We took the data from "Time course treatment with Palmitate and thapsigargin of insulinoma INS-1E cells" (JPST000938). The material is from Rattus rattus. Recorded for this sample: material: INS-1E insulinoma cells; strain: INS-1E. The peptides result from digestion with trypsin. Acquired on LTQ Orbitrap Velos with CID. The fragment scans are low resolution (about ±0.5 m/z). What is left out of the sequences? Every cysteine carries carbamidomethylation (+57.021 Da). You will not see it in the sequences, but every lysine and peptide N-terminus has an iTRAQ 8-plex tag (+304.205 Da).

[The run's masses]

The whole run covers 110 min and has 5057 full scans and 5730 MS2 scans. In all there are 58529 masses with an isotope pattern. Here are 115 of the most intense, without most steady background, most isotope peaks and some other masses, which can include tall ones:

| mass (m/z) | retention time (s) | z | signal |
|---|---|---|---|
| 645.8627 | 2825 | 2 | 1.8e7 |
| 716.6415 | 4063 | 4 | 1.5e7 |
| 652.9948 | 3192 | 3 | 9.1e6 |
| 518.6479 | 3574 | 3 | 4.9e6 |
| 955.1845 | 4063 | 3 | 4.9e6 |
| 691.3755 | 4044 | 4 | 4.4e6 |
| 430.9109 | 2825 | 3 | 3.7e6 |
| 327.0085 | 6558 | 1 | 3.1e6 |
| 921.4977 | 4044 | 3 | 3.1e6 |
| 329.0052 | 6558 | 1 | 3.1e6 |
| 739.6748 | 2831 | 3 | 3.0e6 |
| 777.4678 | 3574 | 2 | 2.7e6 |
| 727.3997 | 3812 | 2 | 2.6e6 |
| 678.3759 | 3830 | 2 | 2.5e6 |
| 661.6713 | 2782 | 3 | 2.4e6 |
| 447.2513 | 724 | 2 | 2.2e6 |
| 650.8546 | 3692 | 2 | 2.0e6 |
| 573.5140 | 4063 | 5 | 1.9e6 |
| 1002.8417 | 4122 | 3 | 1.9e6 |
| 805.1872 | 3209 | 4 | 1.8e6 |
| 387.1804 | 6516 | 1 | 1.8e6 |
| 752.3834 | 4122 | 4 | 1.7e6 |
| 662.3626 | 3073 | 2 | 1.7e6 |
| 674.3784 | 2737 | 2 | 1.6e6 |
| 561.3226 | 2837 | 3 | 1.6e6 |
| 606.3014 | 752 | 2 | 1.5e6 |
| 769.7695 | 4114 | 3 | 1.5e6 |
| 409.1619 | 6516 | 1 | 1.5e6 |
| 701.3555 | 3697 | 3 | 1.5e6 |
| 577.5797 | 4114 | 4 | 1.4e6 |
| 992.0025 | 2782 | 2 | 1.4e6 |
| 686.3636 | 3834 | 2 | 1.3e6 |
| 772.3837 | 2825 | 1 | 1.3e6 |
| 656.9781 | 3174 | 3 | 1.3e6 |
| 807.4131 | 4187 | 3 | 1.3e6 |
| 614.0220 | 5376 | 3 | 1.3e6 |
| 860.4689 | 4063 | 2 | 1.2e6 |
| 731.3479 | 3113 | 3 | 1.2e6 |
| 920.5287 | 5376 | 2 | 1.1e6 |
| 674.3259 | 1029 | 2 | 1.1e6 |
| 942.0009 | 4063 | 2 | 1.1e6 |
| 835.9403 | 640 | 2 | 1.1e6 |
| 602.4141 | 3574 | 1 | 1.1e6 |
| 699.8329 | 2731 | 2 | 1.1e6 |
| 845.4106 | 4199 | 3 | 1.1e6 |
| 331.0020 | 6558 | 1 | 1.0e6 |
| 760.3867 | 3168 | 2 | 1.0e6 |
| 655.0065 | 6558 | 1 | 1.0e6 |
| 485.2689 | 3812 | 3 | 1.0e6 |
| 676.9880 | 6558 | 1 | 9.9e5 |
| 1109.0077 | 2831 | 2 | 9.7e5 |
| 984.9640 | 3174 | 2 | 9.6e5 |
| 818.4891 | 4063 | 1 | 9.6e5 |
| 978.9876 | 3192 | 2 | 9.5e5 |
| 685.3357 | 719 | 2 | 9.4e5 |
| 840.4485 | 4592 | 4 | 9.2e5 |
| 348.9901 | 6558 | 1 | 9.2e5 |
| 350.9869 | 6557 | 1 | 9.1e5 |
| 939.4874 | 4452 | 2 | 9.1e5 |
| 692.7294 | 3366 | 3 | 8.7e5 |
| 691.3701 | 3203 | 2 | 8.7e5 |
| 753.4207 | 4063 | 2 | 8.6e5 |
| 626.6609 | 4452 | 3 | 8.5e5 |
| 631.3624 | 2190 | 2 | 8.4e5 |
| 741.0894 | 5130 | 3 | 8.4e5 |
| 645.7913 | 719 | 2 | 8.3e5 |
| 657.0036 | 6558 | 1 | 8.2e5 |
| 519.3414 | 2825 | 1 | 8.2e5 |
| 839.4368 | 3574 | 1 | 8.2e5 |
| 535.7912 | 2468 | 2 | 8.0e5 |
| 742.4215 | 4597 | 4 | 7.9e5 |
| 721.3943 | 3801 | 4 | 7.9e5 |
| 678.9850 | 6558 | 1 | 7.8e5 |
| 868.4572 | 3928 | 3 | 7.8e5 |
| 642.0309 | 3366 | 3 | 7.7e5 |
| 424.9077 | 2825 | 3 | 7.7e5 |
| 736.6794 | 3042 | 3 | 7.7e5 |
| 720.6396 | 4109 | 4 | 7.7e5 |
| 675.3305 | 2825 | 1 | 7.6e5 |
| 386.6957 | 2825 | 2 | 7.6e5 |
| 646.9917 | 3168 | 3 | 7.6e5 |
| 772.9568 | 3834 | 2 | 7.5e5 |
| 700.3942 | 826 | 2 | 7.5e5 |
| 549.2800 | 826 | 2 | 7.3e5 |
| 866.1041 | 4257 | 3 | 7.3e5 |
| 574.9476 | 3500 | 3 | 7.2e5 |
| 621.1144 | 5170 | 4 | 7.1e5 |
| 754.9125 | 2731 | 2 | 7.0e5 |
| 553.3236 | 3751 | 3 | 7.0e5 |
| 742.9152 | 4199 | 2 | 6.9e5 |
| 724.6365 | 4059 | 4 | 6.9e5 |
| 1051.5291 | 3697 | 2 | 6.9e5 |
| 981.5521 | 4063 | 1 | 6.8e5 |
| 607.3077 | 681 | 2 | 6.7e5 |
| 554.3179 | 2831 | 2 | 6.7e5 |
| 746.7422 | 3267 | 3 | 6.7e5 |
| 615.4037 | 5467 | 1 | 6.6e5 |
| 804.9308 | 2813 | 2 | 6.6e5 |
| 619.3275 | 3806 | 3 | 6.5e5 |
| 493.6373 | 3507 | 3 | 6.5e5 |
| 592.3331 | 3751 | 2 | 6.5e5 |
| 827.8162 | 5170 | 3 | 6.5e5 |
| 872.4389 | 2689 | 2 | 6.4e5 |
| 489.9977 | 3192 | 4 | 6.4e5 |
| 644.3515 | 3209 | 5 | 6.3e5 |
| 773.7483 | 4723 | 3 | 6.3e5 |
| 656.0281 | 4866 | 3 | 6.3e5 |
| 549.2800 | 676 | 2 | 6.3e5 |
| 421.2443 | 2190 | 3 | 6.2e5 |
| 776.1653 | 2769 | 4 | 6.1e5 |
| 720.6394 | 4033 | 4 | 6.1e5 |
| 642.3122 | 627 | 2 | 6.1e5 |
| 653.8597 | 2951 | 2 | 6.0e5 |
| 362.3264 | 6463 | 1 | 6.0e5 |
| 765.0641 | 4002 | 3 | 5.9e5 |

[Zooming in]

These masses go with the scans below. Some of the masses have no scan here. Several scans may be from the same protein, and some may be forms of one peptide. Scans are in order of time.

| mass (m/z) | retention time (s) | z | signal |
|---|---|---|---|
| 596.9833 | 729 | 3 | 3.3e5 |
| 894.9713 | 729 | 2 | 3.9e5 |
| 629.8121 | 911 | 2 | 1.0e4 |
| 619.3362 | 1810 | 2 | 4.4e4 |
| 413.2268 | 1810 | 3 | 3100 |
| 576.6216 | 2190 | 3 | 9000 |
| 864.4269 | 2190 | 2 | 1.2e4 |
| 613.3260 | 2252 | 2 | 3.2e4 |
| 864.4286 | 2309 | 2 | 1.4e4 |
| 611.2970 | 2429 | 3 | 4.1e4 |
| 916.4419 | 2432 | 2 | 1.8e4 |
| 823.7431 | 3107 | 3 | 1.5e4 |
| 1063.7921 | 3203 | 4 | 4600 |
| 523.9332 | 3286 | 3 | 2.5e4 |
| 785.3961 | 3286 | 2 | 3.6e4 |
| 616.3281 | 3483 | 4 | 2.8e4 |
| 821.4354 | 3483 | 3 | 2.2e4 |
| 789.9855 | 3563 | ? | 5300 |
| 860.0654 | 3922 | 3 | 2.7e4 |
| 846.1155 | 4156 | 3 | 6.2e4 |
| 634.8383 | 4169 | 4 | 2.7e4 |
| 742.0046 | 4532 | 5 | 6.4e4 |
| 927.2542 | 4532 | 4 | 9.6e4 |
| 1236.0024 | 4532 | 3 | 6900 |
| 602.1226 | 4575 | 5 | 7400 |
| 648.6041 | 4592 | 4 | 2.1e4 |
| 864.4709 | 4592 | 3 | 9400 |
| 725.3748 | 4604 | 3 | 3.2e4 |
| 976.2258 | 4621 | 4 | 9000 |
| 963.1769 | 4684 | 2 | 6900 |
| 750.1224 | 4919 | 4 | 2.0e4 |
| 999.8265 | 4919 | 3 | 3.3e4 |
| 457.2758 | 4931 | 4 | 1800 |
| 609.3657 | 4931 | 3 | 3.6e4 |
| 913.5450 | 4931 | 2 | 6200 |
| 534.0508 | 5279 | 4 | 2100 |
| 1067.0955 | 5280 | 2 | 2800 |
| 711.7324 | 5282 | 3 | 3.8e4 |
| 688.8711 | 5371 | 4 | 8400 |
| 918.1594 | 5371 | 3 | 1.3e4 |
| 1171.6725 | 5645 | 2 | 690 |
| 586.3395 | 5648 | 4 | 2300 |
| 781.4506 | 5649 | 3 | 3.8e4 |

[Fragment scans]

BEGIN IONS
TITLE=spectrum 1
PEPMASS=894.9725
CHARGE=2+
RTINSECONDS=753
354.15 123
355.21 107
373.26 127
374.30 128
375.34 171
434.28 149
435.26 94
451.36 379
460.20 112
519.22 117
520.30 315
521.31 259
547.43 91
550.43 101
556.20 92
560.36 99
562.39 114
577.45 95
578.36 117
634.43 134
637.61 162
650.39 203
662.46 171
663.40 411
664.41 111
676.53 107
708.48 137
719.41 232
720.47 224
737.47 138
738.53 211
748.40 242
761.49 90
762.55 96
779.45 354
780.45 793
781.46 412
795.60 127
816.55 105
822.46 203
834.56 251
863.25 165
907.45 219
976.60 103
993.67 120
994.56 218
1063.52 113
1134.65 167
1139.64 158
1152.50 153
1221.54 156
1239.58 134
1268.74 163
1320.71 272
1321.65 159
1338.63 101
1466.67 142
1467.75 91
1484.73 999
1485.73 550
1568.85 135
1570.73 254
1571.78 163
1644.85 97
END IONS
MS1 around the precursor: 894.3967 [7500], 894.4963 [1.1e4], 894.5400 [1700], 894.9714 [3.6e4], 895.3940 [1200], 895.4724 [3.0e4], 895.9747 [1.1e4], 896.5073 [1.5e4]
Shortlist:
* SEEEQSSASVK	high
Assigned peaks: 451.36 = y1; 779.45 = b4; 1320.71 = b10-H2O; 521.31 = b2; 907.45 = b5; 994.56 = b6; 650.39 = b3; 1134.65 = b8-H2O; 1268.74 = y9; 637.61 = y3; 1139.64 = y8; 1221.54 = b9-H2O; 1152.50 = b8; 434.28 = y1-NH3; 708.48 = y4; 1239.58 = b9; 795.60 = y5; 1063.52 = b7-H2O; 1338.63 = b10; 550.43 = y2; 761.49 = b4-H2O

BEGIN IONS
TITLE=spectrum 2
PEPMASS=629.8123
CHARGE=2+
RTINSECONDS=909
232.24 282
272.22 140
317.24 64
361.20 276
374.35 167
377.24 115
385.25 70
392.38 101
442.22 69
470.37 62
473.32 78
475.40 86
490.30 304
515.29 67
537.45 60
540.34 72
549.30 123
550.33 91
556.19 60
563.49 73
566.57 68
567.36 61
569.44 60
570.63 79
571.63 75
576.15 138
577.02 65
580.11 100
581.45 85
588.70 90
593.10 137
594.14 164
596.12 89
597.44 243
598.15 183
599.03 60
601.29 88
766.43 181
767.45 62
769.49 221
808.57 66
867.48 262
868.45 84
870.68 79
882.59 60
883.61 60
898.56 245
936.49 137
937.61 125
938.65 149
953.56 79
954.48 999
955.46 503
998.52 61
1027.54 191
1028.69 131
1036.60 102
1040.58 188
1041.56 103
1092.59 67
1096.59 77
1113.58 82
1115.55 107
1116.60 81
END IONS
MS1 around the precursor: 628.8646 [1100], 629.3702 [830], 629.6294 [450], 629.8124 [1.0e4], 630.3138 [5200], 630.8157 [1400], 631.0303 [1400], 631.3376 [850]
Shortlist:
* STFEEEGR	medium
Assigned peaks: 490.30 = y4; 232.24 = y2; 361.20 = y3; 867.48 = y7; 898.56 = b5; 769.49 = b4; 1027.54 = b6; 766.43 = y6; 1028.69 = b6 13C; 392.38 = b1; 601.29 = y5-H2O; 475.40 = b2-H2O; 868.45 = y7 13C; 473.32 = y4-NH3; 767.45 = y6 13C

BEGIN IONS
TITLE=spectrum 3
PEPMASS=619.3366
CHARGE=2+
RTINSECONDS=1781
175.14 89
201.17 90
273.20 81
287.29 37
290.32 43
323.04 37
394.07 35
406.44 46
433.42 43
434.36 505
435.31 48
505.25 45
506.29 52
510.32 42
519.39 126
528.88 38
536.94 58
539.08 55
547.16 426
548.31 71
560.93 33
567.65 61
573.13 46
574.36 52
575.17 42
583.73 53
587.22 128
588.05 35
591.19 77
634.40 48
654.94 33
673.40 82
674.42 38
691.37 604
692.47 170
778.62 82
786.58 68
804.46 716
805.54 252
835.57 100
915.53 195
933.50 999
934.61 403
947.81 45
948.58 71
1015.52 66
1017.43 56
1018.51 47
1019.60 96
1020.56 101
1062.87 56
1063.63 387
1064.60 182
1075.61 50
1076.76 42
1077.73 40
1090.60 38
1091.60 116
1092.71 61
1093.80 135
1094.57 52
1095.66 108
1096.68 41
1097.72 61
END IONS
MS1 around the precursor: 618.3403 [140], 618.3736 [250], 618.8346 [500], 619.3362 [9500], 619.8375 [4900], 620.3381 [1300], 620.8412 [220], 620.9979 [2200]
Shortlist:
* ELSGSGLDR	high
Assigned peaks: 804.46 = y8; 691.37 = y7; 434.36 = b1; 547.16 = y5; 1063.63 = b8; 805.54 = y8 13C; 1064.60 = b8 13C; 692.47 = y7 13C; 587.22 = y6-NH3; 519.39 = a2; 835.57 = b6; 175.14 = y1; 673.40 = b4-H2O or y7-H2O; 778.62 = b5; 273.20 = y2-NH3; 548.31 = y5 13C; 948.58 = b7; 786.58 = y8-H2O; 435.31 = b1 13C; 634.40 = b3; 406.44 = a1; 290.32 = y2; 588.05 = y6-NH3 13C

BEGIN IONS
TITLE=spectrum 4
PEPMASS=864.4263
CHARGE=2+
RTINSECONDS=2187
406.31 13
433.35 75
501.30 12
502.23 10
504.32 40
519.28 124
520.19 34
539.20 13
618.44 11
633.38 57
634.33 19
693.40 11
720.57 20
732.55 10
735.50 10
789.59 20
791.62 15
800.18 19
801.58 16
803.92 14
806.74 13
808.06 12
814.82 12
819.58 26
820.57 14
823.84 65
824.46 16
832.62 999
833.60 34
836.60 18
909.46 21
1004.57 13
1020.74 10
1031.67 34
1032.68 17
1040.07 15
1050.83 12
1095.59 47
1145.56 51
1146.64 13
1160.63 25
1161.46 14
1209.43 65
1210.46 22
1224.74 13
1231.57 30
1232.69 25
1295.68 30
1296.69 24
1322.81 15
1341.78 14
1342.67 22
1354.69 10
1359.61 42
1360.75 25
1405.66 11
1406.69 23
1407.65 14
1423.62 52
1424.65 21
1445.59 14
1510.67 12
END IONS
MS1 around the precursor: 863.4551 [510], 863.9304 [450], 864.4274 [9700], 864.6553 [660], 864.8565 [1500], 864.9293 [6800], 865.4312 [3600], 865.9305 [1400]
Shortlist:
* QAESVM[Oxidation]QDLGSSR	high
Assigned peaks: 519.28 = y5; 433.35 = b1; 633.38 = b3; 1095.59 = y10; 504.32 = b2; 520.19 = y5 13C; 1295.68 = y12; 819.58 = b5; 1296.69 = y12 13C; 909.46 = y8; 820.57 = b5 13C

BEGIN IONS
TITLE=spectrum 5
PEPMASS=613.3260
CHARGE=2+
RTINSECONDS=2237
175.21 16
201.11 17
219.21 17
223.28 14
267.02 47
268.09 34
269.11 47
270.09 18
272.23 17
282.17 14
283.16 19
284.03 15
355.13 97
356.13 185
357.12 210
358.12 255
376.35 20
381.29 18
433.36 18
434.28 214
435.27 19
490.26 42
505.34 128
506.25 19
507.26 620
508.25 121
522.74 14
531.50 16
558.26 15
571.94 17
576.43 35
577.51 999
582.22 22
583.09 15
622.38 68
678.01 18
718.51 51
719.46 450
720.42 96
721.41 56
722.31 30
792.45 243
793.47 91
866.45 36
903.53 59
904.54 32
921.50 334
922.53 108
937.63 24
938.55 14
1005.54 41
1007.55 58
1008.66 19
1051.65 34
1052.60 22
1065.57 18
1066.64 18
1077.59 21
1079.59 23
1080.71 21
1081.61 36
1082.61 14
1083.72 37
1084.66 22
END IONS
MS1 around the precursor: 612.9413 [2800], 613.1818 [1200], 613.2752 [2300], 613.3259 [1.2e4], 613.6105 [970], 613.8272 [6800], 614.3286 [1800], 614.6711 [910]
Shortlist:
* EAVDFANR	high
Assigned peaks: 507.26 = y4; 719.46 = b4; 792.45 = y7; 434.28 = b1; 505.34 = b2; 508.25 = y4 13C; 720.42 = b4 13C; 793.47 = y7 13C; 622.38 = y5; 490.26 = y4-NH3; 866.45 = b5; 576.43 = a3; 1051.65 = b7; 937.63 = b6; 1052.60 = b7 13C; 435.27 = b1 13C; 506.25 = b2 13C; 938.55 = b6 13C

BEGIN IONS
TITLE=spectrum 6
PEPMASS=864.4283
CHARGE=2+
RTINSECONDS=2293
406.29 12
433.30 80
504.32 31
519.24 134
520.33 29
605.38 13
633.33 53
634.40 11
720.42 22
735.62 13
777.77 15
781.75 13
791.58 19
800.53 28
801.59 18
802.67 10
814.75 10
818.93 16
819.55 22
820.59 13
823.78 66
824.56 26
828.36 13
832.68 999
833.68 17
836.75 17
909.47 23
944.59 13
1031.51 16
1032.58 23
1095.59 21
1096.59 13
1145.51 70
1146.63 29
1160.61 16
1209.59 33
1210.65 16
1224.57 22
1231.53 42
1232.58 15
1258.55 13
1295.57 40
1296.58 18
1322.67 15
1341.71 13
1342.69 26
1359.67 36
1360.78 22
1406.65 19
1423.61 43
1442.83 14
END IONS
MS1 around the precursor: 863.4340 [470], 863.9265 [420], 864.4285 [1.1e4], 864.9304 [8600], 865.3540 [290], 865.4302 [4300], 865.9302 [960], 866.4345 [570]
The same precursor as scan 4, but 2 min later. Recurring here: scan 4's b1, b2, b3, b5, y5, y8, y10 and y12.
Shortlist:
* QAESVM[Oxidation]QDLGSSR	high
Assigned peaks: 519.24 = y5; 433.30 = b1; 633.33 = b3; 1295.57 = y12; 1209.59 = b8; 504.32 = b2; 520.33 = y5 13C; 909.47 = y8; 1224.57 = y11; 720.42 = b4; 819.55 = b5; 1095.59 = y10; 1296.58 = y12 13C; 1210.65 = b8 13C; 1322.67 = b9; 820.59 = b5 13C; 1096.59 = y10 13C

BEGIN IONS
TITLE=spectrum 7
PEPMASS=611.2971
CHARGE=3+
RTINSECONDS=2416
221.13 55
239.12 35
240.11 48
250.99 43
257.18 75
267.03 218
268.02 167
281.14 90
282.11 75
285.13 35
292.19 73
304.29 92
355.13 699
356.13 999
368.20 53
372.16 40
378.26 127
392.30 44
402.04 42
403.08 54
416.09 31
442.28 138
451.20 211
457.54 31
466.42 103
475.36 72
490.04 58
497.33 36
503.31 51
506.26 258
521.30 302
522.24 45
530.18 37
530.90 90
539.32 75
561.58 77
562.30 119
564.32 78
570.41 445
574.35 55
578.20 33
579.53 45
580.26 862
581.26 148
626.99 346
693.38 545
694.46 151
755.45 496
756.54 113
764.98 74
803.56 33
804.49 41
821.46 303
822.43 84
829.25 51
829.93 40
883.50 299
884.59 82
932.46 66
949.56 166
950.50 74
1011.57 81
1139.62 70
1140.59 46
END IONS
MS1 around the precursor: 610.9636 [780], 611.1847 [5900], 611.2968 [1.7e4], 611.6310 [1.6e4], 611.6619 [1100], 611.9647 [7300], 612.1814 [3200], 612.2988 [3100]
Shortlist:
* SEAYQQQIEM[Oxidation]ER	high
Assigned peaks: 580.26 = y4; 693.38 = y5; 755.45 = b4; 570.41 = b7++; 626.99 = b8++; 821.46 = y6; 521.30 = b2; 883.50 = b5; 506.26 = b6++; 451.20 = y3; 949.56 = y7; 694.46 = y5 13C; 581.26 = y4 13C; 442.28 = b5++; 378.26 = b4++; 562.30 = y4-H2O; 756.54 = b4 13C; 466.42 = y7-H2O++; 304.29 = y2; 822.43 = y6 13C; 884.59 = b5 13C; 1011.57 = b6; 564.32 = a3; 539.32 = y8++; 764.98 = b10++; 950.50 = y7 13C; 475.36 = y7++; 1139.62 = b7; 932.46 = y7-NH3; 574.35 = b3-H2O; 503.31 = b2-H2O; 1140.59 = b7 13C; 522.24 = b2 13C; 392.30 = b1; 497.33 = b6-H2O++

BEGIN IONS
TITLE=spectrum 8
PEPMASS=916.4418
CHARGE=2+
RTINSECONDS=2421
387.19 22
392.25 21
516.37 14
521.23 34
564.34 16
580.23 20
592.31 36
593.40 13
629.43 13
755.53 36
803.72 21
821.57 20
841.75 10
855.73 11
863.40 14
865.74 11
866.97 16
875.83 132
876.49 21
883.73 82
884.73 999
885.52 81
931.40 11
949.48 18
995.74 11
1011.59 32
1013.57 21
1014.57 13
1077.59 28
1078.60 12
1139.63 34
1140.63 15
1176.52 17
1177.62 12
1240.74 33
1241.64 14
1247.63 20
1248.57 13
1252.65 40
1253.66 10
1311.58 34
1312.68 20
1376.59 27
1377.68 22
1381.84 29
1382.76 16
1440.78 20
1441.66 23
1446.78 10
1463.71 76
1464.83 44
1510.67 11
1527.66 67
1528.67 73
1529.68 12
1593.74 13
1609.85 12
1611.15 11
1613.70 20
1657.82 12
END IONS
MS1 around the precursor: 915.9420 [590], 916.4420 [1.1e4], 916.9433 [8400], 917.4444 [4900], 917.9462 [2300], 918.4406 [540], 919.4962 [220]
The same neutral mass as scan 7, at another charge and at about the same time. The peaks in common include that scan's b1, b2, b4, b5, b6, b7, y4 and y6.
Shortlist:
* SEAYQQQIEM[Oxidation]ER	high
Assigned peaks: 883.73 = b5; 1528.67 = b10; 1252.65 = b8; 592.31 = b3; 755.53 = b4; 521.23 = b2; 1139.63 = b7; 1311.58 = y10; 1240.74 = y9; 1011.59 = b6; 1381.84 = b9; 1077.59 = y8; 392.25 = b1; 821.57 = y6; 580.23 = y4; 1312.68 = y10 13C; 1440.78 = y11; 1382.76 = b9 13C; 1140.63 = b7 13C; 1241.64 = y9 13C; 593.40 = b3 13C; 1078.60 = y8 13C; 1529.68 = b10 13C; 1253.66 = b8 13C

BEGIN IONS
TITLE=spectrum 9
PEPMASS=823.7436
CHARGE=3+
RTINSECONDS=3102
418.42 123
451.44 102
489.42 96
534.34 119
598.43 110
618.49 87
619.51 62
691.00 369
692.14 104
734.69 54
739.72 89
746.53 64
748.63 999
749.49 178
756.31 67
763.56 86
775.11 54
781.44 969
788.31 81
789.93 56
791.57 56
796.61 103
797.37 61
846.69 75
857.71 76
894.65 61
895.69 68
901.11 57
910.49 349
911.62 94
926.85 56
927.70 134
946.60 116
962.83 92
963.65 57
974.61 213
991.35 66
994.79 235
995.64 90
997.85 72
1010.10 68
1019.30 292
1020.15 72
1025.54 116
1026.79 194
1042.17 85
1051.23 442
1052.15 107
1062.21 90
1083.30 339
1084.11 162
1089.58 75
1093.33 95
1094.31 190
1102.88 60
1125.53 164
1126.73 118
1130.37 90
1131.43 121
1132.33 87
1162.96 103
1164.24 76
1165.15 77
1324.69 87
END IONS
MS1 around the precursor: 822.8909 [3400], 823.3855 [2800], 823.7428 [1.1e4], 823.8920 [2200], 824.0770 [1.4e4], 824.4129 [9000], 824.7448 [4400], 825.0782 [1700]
Shortlist:
* LAEQAERYDDM[Oxidation]ASAM[Oxidation]K	high
Assigned peaks: 748.63 = b10++; 691.00 = b9++; 974.61 = y6; 1026.79 = y15++; 927.70 = b14-H2O++; 418.42 = b1; 946.60 = b6; 598.43 = y2; 451.44 = y1; 489.42 = b2; 618.49 = b3; 857.71 = b12++; 1089.58 = y7; 1010.10 = b15++; 756.31 = y4; 991.35 = y14++; 746.53 = b4; 1102.88 = b7; 901.11 = b13++; 926.85 = y13++

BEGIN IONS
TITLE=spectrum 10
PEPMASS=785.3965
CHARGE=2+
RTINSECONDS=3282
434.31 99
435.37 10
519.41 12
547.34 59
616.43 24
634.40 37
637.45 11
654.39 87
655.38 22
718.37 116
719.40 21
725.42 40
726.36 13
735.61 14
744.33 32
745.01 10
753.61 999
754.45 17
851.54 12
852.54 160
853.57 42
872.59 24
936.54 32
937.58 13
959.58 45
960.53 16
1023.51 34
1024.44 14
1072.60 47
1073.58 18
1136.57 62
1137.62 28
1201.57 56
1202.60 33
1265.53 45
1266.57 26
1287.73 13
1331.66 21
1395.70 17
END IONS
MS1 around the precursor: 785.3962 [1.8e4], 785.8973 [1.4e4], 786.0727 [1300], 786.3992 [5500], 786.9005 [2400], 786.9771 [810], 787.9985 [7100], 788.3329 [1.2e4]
Shortlist:
* ELSFAPPM[Oxidation]SDR	high
Assigned peaks: 753.61 = a4; 852.54 = b5; 718.37 = y6; 434.31 = b1; 1136.57 = y10; 547.34 = b2; 853.57 = b5 13C; 634.40 = b3; 1023.51 = y9; 936.54 = y8; 1137.62 = y10 13C; 616.43 = b3-H2O; 719.40 = y6 13C; 1395.70 = b10; 1024.44 = y9 13C; 937.58 = y8 13C; 519.41 = a2; 435.37 = b1 13C

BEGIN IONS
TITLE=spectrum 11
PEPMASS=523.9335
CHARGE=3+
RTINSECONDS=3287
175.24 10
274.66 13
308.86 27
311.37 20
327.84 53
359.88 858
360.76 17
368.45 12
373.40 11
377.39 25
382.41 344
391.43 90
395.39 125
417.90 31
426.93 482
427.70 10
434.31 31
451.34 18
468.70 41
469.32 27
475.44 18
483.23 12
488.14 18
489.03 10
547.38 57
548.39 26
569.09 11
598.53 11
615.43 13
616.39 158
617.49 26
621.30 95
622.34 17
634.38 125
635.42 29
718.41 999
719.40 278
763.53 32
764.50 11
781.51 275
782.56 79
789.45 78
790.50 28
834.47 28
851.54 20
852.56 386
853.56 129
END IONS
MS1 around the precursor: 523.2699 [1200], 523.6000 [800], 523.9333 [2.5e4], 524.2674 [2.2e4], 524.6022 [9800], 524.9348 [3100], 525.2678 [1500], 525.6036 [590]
The same neutral mass as scan 10, in a different charge state and at about the same time. Recurring here: that scan's b1, b2, b3, b5 and y6.
Shortlist:
* ELSFAPPM[Oxidation]SDR	high
Assigned peaks: 718.41 = y6; 359.88 = y6++; 426.93 = b5++; 852.56 = b5; 719.40 = y6 13C; 781.51 = b4; 616.39 = b3-H2O; 853.56 = b5 13C; 395.39 = y7++; 634.38 = b3; 621.30 = y5; 391.43 = b4++; 782.56 = b4 13C; 789.45 = y7; 547.38 = b2; 468.70 = y8++; 763.53 = b4-H2O; 417.90 = b5-H2O++; 434.31 = b1; 635.42 = b3 13C; 834.47 = b5-H2O; 790.50 = y7 13C; 617.49 = b3-H2O 13C; 548.39 = b2 13C; 622.34 = y5 13C; 764.50 = b4-H2O 13C

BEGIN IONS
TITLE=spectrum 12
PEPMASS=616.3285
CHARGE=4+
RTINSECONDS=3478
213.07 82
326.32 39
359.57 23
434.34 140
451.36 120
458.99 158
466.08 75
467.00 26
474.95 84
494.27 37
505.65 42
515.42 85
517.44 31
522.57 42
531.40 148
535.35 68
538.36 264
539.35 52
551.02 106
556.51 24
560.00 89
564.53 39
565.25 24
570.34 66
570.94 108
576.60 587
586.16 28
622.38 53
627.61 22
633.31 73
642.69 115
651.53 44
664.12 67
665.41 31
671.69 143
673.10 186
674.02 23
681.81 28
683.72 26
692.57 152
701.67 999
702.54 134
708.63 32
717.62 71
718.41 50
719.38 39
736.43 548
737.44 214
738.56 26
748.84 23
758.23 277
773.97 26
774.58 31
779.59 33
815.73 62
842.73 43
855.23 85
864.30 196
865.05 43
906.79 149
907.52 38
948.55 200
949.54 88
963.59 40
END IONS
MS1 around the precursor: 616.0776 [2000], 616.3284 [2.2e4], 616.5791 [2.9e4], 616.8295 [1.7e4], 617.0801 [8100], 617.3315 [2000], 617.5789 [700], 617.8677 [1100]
Shortlist:
* ETSNPDLGEDAIHQLSK	high
Assigned peaks: 701.67 = y10++; 576.60 = y13+++; 736.43 = b4; 758.23 = y11++; 538.36 = y2; 737.44 = b4 13C; 948.55 = b6; 864.30 = y13++; 673.10 = y9++ or b10-H2O++; 458.99 = y5++; 692.57 = y10-H2O++; 906.79 = b14++; 531.40 = b7++; 434.34 = b1; 451.36 = y1; 551.02 = y7++ or b8-H2O++; 560.00 = b8++; 949.54 = b6 13C; 515.42 = y6++; 855.23 = y13-H2O++; 474.95 = b6++; 535.35 = b2; 622.38 = b3; 539.35 = y2 13C; 651.53 = y3; 779.59 = y4; 773.97 = b12++

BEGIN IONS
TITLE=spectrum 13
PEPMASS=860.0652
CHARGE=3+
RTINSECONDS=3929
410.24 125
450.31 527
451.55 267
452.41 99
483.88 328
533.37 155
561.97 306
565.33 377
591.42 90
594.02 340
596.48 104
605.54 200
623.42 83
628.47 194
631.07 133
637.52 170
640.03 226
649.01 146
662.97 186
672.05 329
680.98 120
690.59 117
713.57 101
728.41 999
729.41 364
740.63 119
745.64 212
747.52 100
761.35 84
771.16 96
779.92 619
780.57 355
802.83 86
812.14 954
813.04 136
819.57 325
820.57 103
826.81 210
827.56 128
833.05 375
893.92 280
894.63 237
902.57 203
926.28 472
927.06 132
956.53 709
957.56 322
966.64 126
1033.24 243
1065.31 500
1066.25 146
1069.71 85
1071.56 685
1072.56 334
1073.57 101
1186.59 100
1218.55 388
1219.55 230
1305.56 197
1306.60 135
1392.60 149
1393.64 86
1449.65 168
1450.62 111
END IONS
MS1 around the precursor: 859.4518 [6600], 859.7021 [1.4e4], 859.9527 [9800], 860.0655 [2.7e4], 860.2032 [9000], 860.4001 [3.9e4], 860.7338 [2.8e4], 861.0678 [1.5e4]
Shortlist:
* RSAAEM[Oxidation]YGSSFDLDYDFQR	high
Assigned peaks: 728.41 = y5; 812.14 = b12++; 956.53 = y7; 1071.56 = y8; 450.31 = y3; 1065.31 = b16++; 926.28 = b14++; 1218.55 = y9; 565.33 = y4; 729.41 = y5 13C; 594.02 = b8++; 1072.56 = y8 13C; 672.05 = b10-H2O++; 483.88 = b6++; 819.57 = b5; 957.56 = y7 13C; 1219.55 = y9 13C; 745.64 = b11-H2O++; 1305.56 = y10; 628.47 = b9-H2O++; 637.52 = b9++; 1449.65 = y12; 1392.60 = y11; 1306.60 = y10 13C; 966.64 = b6; 410.24 = b5++; 680.98 = b10++; 690.59 = b4; 1450.62 = y12 13C; 820.57 = b5 13C; 1186.59 = b8; 591.42 = a3; 1393.64 = y11 13C

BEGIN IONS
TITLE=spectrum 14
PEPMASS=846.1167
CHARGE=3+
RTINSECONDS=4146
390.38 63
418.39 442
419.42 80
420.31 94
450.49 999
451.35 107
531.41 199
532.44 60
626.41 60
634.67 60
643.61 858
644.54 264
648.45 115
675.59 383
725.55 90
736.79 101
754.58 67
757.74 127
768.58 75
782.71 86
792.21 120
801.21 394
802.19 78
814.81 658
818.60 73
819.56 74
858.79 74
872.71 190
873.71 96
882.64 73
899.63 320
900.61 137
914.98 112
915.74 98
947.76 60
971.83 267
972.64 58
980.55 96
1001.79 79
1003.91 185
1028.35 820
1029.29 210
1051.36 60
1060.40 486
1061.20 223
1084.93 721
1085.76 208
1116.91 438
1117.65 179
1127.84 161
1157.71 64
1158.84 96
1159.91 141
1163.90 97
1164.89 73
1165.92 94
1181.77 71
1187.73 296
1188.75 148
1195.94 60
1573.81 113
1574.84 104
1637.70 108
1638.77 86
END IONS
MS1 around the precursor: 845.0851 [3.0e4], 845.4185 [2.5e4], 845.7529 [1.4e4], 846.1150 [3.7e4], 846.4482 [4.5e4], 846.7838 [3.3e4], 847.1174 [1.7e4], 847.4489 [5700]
Shortlist:
* IIILDEADSM[Oxidation]TDGAQQALRR	high
Assigned peaks: 450.49 = y8++; 643.61 = y5; 1060.40 = y19++; 418.39 = b1; 675.59 = y12++; 899.63 = y8; 1187.73 = b8; 531.41 = b2; 872.71 = b5; 1003.91 = y18++; 1188.75 = b8 13C; 900.61 = y8 13C; 757.74 = b4; 873.71 = b5 13C; 419.42 = b1 13C; 1001.79 = b6; 768.58 = y14++; 819.56 = b12++; 882.64 = y8-NH3; 1181.77 = b19++; 754.58 = y6-NH3; 390.38 = a1; 947.76 = b15++; 532.44 = b2 13C

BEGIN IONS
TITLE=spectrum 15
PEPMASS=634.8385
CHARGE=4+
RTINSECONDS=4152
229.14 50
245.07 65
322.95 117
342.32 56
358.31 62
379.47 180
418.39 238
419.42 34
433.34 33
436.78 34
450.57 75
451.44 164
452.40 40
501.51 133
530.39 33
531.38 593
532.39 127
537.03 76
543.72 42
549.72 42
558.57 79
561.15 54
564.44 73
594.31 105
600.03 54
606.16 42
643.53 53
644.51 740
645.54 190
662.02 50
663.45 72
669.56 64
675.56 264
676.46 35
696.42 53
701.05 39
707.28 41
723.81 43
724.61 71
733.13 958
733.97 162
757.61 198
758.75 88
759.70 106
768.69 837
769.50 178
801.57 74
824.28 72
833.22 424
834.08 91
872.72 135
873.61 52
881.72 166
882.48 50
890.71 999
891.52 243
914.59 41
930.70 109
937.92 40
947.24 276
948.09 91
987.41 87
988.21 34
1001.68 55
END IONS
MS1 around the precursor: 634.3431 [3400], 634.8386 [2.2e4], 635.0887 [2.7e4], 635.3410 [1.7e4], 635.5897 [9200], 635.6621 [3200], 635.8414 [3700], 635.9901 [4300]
Same neutral mass as scan 14, at another charge and at about the same time. Shared peaks include that scan's b1, b2, b4, b5, b6, y5, y12++ and y14++.
Shortlist:
* IIILDEADSM[Oxidation]TDGAQQALRR	high
Assigned peaks: 890.71 = y16++; 733.13 = y13++; 768.69 = y14++; 644.51 = b3; 531.38 = b2; 833.22 = y15++; 947.24 = y17++; 675.56 = y12++; 418.39 = b1; 757.61 = b4; 645.54 = b3 13C; 379.47 = b4++; 872.72 = b5; 501.51 = b6++; 532.39 = b2 13C; 594.31 = y16+++ or b8++; 758.75 = b4 13C; 558.57 = y10++; 1001.68 = b6; 643.53 = y5; 873.61 = b5 13C; 419.42 = b1 13C

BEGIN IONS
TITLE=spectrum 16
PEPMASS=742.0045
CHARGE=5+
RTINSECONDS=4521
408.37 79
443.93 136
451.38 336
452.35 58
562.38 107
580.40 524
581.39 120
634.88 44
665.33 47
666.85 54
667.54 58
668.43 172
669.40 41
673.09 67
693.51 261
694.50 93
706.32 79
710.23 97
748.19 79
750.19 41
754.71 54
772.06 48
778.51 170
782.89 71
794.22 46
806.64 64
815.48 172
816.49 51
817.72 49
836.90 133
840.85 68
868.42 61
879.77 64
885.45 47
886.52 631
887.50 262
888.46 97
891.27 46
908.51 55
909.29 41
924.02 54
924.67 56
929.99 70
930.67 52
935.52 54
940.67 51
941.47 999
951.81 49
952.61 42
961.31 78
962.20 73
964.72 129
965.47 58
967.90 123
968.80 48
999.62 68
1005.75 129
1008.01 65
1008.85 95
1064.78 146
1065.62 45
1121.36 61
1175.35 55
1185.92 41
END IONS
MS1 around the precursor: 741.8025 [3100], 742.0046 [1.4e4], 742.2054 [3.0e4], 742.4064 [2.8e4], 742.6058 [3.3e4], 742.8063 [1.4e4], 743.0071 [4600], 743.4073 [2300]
Shortlist:
* SM[Oxidation]EFAPSEGAGTQDSTKPLEVLLLEK	high
Assigned peaks: 886.52 = b5; 580.40 = y2; 451.38 = y1; 887.50 = b5 13C; 693.51 = y3; 815.48 = b4; 668.43 = b3; 443.93 = b5++; 836.90 = y18+++; 964.72 = y22+++; 581.39 = y2 13C; 562.38 = y2-H2O; 694.50 = y3 13C; 806.64 = y4; 452.35 = y1 13C; 816.49 = b4 13C; 669.40 = b3 13C

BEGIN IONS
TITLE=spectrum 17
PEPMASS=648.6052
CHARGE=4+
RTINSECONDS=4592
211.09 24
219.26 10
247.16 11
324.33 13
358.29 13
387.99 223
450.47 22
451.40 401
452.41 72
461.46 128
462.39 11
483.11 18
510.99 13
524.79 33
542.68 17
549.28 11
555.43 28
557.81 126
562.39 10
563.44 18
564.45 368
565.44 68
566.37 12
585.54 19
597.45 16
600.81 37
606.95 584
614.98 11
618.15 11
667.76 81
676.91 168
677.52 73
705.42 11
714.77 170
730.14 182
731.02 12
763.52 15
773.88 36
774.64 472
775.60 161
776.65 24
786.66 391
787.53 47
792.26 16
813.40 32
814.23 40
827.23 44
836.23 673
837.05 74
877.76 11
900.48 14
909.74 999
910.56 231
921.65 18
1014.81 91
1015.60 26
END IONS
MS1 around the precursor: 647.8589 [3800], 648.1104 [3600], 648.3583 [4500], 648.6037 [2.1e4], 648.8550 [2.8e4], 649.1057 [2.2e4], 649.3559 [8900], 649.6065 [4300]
Shortlist:
* EDRFQEFSDIVM[Oxidation]PLIK	high
Assigned peaks: 909.74 = b12++; 836.23 = b11++; 774.64 = y4; 451.40 = y1; 786.66 = b10++; 564.45 = y2; 387.99 = y4++; 730.14 = b9++; 775.60 = y4 13C; 461.46 = y5++; 1014.81 = b14++; 452.41 = y1 13C; 565.44 = y2 13C; 555.43 = b6++

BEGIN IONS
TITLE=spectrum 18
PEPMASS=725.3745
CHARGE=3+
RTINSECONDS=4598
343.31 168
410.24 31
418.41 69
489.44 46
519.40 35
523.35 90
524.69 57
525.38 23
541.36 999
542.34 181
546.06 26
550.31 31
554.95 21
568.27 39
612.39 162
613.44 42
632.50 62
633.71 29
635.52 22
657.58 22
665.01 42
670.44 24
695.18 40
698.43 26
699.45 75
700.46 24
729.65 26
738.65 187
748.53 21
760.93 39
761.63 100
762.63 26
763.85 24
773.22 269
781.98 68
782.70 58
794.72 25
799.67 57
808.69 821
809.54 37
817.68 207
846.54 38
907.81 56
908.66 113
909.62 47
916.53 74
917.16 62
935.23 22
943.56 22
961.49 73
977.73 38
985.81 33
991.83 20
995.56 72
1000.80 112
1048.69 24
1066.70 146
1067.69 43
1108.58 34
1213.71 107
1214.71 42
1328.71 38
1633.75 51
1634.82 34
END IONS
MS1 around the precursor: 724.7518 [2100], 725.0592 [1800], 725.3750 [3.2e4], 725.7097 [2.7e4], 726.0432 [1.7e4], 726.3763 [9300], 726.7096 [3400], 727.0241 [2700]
Shortlist:
* LTLEFSAFDM[Oxidation]SAPTPAR	high
Assigned peaks: 541.36 = y5; 808.69 = b12-H2O++; 773.22 = b11-H2O++; 817.68 = b12++; 738.65 = b10++; 542.34 = y5 13C; 343.31 = y3; 612.39 = y6; 1066.70 = b7; 908.66 = b5; 1000.80 = b16++; 1213.71 = b8; 761.63 = b4; 523.35 = y5-H2O; 699.45 = y7; 916.53 = b14++; 961.49 = y9; 995.56 = b6; 418.41 = b1; 781.98 = b11++; 632.50 = b3; 1633.75 = b12; 909.62 = b5 13C; 1067.69 = b7 13C; 613.44 = y6 13C; 1214.71 = b8 13C; 665.01 = b9++; 846.54 = y8; 1328.71 = b9; 519.40 = b2; 1634.82 = b12 13C; 1108.58 = y10; 698.43 = y13-H2O++; 762.63 = b4 13C; 1048.69 = b7-H2O; 700.46 = y7 13C; 554.95 = y10++

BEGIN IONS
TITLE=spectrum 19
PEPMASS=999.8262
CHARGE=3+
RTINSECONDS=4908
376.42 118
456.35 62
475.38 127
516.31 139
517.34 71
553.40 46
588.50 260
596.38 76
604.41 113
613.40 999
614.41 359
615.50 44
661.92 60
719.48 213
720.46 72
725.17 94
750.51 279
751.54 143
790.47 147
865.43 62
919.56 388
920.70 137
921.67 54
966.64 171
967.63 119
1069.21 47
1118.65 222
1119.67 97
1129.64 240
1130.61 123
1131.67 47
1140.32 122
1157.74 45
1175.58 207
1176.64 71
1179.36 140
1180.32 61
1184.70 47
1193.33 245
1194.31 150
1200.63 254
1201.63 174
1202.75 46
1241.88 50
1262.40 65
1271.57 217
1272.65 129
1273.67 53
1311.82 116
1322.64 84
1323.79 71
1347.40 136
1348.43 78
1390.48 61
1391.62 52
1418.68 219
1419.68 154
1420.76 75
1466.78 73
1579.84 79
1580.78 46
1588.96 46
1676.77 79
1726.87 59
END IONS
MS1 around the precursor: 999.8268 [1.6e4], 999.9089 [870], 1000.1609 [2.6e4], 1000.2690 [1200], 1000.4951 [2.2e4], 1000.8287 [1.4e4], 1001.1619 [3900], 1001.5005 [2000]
Shortlist:
* AVEDAEAQGFSGLFAAYTDHPPPFR	high
Assigned peaks: 613.40 = y5; 919.56 = b6; 614.41 = y5 13C; 750.51 = y6; 588.50 = b9++; 1200.63 = y10; 1193.33 = b20++; 1129.64 = y9; 1118.65 = b8; 1418.68 = y12; 1271.57 = y11; 719.48 = b4; 1175.58 = b9; 1201.63 = y10 13C; 966.64 = y8; 1419.68 = y12 13C; 790.47 = b5 or b13++; 751.54 = y6 13C; 516.31 = y4; 920.70 = b6 13C; 1272.65 = y11 13C; 475.38 = b2; 1130.61 = y9 13C; 1140.32 = y21++; 967.63 = y8 13C; 376.42 = b1; 1311.82 = y24++; 604.41 = b3; 1119.67 = b8 13C; 725.17 = b12-H2O++; 1322.64 = b10; 1579.84 = b13; 596.38 = y5-NH3; 1466.78 = b12; 720.46 = b4 13C; 1176.64 = b9 13C; 1323.79 = b10 13C; 1262.40 = y23++; 865.43 = y7; 661.92 = b10++; 1726.87 = b14; 1241.88 = b21++; 1580.78 = b13 13C; 1588.96 = y14; 1157.74 = b9-H2O

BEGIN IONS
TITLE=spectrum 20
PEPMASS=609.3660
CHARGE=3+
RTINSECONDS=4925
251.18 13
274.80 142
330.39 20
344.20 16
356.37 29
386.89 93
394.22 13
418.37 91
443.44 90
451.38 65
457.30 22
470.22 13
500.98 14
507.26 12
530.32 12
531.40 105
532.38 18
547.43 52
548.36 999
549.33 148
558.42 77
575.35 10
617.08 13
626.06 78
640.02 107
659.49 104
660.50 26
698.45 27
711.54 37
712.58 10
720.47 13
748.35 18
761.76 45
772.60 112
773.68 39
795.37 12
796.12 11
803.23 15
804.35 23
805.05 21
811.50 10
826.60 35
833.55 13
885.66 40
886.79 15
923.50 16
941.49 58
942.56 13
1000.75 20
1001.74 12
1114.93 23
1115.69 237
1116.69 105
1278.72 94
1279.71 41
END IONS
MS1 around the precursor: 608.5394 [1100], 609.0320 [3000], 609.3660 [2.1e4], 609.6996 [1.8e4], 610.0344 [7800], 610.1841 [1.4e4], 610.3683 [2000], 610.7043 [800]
Shortlist:
* IIQLLDDYPK	high
Assigned peaks: 548.36 = y2; 1115.69 = b7; 549.33 = y2 13C; 274.80 = y2++; 772.60 = b4; 640.02 = b8++; 1116.69 = b7 13C; 531.40 = b2; 659.49 = b3; 1278.72 = b8; 386.89 = b4++; 418.37 = b1; 443.44 = b5++; 558.42 = b7++; 451.38 = y1; 941.49 = y5; 1279.71 = b8 13C; 885.66 = b5; 773.68 = b4 13C; 711.54 = y3; 826.60 = y4; 356.37 = y3++; 660.50 = b3 13C; 330.39 = b3++; 532.38 = b2 13C; 886.79 = b5 13C; 942.56 = y5 13C; 712.58 = y3 13C

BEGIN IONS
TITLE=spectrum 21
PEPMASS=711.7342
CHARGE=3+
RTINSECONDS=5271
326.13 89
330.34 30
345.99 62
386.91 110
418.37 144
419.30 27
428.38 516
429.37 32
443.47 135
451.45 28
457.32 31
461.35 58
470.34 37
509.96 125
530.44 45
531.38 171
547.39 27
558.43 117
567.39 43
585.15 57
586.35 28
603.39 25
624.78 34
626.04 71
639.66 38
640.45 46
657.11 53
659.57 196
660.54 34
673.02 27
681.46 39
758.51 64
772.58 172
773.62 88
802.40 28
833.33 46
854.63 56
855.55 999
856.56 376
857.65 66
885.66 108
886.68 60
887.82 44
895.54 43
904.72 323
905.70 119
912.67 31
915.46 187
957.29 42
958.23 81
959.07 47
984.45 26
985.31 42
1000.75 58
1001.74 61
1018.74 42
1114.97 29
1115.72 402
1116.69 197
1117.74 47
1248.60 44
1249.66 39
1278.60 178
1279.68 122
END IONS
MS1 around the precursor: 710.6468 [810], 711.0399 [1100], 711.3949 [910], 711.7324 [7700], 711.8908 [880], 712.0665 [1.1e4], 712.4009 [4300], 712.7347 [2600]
Relative to scan 20, this peptide measures about 307.10 Da heavier. Shared peaks include scan 20's b1, b2, b3, b4, b4++, b5, b5++ and b7. Shifted by that mass, divided by the ion's charge: that scan's y1 to 758.51 (y3 here), y2 to 855.55 (y4 here), y2++ to 428.38 (y4++ here), y3++ to 509.96 (y5++ here), y5 to 1248.60 (y7 here).
Shortlist:
* IIQLLDDYPKCF	high
Assigned peaks: 855.55 = y4; 428.38 = y4++; 1115.72 = b7; 856.56 = y4 13C; 904.72 = b10++; 1116.69 = b7 13C; 659.57 = b3; 772.58 = b4; 531.38 = b2; 418.37 = b1; 443.47 = b5++; 509.96 = y5++; 558.43 = b7++ or y6-H2O++; 386.91 = b4++; 885.66 = b5; 326.13 = y2; 773.62 = b4 13C; 758.51 = y3; 886.68 = b5 13C; 1000.75 = b6; 1248.60 = y7; 567.39 = y6++; 681.46 = y8++; 1249.66 = y7 13C; 624.78 = y7++; 660.54 = b3 13C; 419.30 = b1 13C

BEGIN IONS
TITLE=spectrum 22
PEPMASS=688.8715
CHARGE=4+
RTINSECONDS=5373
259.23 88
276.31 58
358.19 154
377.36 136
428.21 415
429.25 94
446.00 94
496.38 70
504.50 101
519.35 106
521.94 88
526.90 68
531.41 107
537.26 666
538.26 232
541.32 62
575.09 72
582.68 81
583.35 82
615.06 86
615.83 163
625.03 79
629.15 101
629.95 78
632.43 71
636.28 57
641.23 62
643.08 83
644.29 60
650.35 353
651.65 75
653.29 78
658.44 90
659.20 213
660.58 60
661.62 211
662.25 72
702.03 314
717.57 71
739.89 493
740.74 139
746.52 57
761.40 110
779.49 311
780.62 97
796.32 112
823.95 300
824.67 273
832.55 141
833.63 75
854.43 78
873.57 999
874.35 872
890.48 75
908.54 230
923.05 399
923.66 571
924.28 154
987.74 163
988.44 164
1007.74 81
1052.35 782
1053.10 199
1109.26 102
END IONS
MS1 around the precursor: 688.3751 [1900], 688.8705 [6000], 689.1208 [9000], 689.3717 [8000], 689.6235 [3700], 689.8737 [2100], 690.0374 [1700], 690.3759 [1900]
Shortlist:
* LLADDPFFRVPAVVEELCTTR	high
Assigned peaks: 873.57 = b13++; 1052.35 = b16++; 537.26 = y4; 739.89 = b10++; 923.05 = b14++; 650.35 = y5; 779.49 = y6; 823.95 = b12++; 538.26 = y4 13C; 908.54 = y7; 987.74 = b15++; 832.55 = b5; 377.36 = y3; 761.40 = y6-H2O; 531.41 = b2; 519.35 = y4-H2O; 504.50 = y8++; 780.62 = y6 13C; 259.23 = y2-NH3; 1007.74 = y8; 890.48 = y7-H2O; 833.63 = b5 13C; 632.43 = y5-H2O; 717.57 = b4; 641.23 = y16+++; 276.31 = y2

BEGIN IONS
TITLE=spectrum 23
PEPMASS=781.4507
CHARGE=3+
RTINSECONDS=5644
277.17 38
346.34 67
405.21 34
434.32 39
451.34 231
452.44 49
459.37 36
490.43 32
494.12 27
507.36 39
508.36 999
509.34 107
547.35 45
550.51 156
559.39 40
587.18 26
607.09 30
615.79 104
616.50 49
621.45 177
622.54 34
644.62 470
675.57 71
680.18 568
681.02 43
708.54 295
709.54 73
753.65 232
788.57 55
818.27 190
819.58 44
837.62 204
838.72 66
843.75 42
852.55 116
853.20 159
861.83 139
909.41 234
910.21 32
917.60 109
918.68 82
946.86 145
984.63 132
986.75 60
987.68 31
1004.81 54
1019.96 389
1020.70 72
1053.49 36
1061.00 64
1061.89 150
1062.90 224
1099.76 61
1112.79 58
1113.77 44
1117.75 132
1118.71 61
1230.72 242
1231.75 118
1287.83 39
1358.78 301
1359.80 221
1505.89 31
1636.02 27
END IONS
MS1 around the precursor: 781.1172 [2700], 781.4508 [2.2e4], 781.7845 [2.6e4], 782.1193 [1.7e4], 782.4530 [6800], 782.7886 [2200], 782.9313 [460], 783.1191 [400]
Shortlist:
* ELQLESLLGAFESLGK	high
Assigned peaks: 508.36 = y2; 680.18 = b10++; 644.62 = b9++; 1358.78 = b10; 708.54 = y4; 1230.72 = b8; 753.65 = b11++; 451.34 = y1; 1359.80 = b10 13C; 837.62 = y5; 818.27 = b12++; 621.45 = y3; 946.86 = b15++; 861.83 = b13++; 1117.75 = b7; 984.63 = y6; 1231.75 = b8 13C; 852.55 = b13-H2O++; 917.60 = b5; 509.34 = y2 13C; 615.79 = b8++; 918.68 = b5 13C; 709.54 = y4 13C; 675.57 = b3; 838.72 = y5 13C; 1118.71 = b7 13C; 1099.76 = b7-H2O; 1112.79 = y8; 788.57 = b4; 452.44 = y1 13C; 547.35 = b2; 819.58 = y5-H2O; 1113.77 = y8 13C; 1287.83 = b9; 434.32 = b1; 622.54 = y3 13C; 490.43 = y2-H2O; 1505.89 = b11; 607.09 = b8-H2O++

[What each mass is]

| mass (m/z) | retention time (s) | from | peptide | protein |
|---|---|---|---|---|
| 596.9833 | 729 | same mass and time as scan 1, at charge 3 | SEEEQSSASVK | Hnrnpc |
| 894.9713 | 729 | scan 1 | SEEEQSSASVK | Hnrnpc |
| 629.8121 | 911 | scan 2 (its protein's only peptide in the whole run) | STFEEEGR (uncertain) | Rab3gap1, if the peptide is right (rests on one peptide) |
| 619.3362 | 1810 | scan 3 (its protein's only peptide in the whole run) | ELSGSGLDR | Cog8 (rests on one peptide) |
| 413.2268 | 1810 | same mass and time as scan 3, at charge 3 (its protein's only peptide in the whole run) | ELSGSGLDR | Cog8 (rests on one peptide) |
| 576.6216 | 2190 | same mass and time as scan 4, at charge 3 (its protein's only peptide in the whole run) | QAESVM[Oxidation]QDLGSSR | Trip12 (rests on one peptide) |
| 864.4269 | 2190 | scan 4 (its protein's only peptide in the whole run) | QAESVM[Oxidation]QDLGSSR | Trip12 (rests on one peptide) |
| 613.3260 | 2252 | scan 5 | EAVDFANR | Dst |
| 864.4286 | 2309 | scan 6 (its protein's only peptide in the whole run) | QAESVM[Oxidation]QDLGSSR | Trip12 (rests on one peptide) |
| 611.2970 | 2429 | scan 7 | SEAYQQQIEM[Oxidation]ER | Dst |
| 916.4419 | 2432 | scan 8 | SEAYQQQIEM[Oxidation]ER | Dst |
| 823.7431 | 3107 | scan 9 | LAEQAERYDDM[Oxidation]ASAM[Oxidation]K | Ywhah |
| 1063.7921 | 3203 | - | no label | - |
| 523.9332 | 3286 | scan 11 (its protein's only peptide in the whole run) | ELSFAPPM[Oxidation]SDR | Sin3b (rests on one peptide) |
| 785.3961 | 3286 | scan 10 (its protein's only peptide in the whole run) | ELSFAPPM[Oxidation]SDR | Sin3b (rests on one peptide) |
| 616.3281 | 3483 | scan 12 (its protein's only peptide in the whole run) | ETSNPDLGEDAIHQLSK | Wdr75 (rests on one peptide) |
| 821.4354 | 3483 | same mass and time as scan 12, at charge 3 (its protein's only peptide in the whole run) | ETSNPDLGEDAIHQLSK | Wdr75 (rests on one peptide) |
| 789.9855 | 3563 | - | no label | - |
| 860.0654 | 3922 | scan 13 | RSAAEM[Oxidation]YGSSFDLDYDFQR | Hnrnpc |
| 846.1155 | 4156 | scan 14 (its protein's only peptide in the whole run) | IIILDEADSM[Oxidation]TDGAQQALRR | Rfc2 (rests on one peptide) |
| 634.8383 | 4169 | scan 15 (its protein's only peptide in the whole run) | IIILDEADSM[Oxidation]TDGAQQALRR | Rfc2 (rests on one peptide) |
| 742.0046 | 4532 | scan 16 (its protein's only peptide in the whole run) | SM[Oxidation]EFAPSEGAGTQDSTKPLEVLLLEK | Cux1 (rests on one peptide) |
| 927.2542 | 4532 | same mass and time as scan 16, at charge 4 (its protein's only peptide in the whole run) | SM[Oxidation]EFAPSEGAGTQDSTKPLEVLLLEK | Cux1 (rests on one peptide) |
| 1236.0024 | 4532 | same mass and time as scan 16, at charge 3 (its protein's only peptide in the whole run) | SM[Oxidation]EFAPSEGAGTQDSTKPLEVLLLEK | Cux1 (rests on one peptide) |
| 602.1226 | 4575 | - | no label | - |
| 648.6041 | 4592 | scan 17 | EDRFQEFSDIVM[Oxidation]PLIK | Ecpas |
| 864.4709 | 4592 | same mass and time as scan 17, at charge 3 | EDRFQEFSDIVM[Oxidation]PLIK | Ecpas |
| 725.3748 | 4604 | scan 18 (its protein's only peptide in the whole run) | LTLEFSAFDM[Oxidation]SAPTPAR | Atg7 (rests on one peptide) |
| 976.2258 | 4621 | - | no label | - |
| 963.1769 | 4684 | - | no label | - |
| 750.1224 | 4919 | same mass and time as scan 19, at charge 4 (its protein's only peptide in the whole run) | AVEDAEAQGFSGLFAAYTDHPPPFR | Vps18 (rests on one peptide) |
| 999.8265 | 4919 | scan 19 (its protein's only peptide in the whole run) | AVEDAEAQGFSGLFAAYTDHPPPFR | Vps18 (rests on one peptide) |
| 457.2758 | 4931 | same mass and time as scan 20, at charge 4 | IIQLLDDYPK | Rplp0 |
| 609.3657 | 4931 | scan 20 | IIQLLDDYPK | Rplp0 |
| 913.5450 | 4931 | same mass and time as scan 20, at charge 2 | IIQLLDDYPK | Rplp0 |
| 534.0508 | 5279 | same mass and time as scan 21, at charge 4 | IIQLLDDYPKCF | Rplp0 |
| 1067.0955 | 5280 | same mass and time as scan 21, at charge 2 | IIQLLDDYPKCF | Rplp0 |
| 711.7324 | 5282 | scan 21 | IIQLLDDYPKCF | Rplp0 |
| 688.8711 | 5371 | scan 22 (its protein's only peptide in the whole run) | LLADDPFFRVPAVVEELCTTR | Coq8b (rests on one peptide) |
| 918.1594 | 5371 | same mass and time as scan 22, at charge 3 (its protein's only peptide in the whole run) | LLADDPFFRVPAVVEELCTTR | Coq8b (rests on one peptide) |
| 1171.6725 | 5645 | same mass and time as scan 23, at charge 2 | ELQLESLLGAFESLGK | Ecpas |
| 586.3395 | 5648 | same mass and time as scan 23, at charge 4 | ELQLESLLGAFESLGK | Ecpas |
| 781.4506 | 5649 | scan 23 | ELQLESLLGAFESLGK | Ecpas |

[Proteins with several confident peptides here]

- Scans 1 and 13: 2 peptides of Heterogeneous nuclear ribonucleoprotein C (Hnrnpc, G3V9R8, Rattus norvegicus). These scans cover residues 99-117 and 226-236 of its 298 residues.
- Scans 5, 7 and 8: 2 peptides of Dystonin (Dst, A0A8I5ZQD4, Rattus norvegicus). These scans cover residues 1124-1131 and 6408-6419 of its 7701 residues.
- Scans 17 and 23: 2 peptides of Ecm29 proteasome adaptor and scaffold (Ecpas, A0A8I6A123, Rattus norvegicus). These scans cover residues 1687-1702 and 1725-1740 of its 1884 residues.
- Scans 20 and 21: 2 peptides of Large ribosomal subunit protein uL10 (Rplp0, P19945, Rattus norvegicus). These scans cover residues 17-28 of its 317 residues.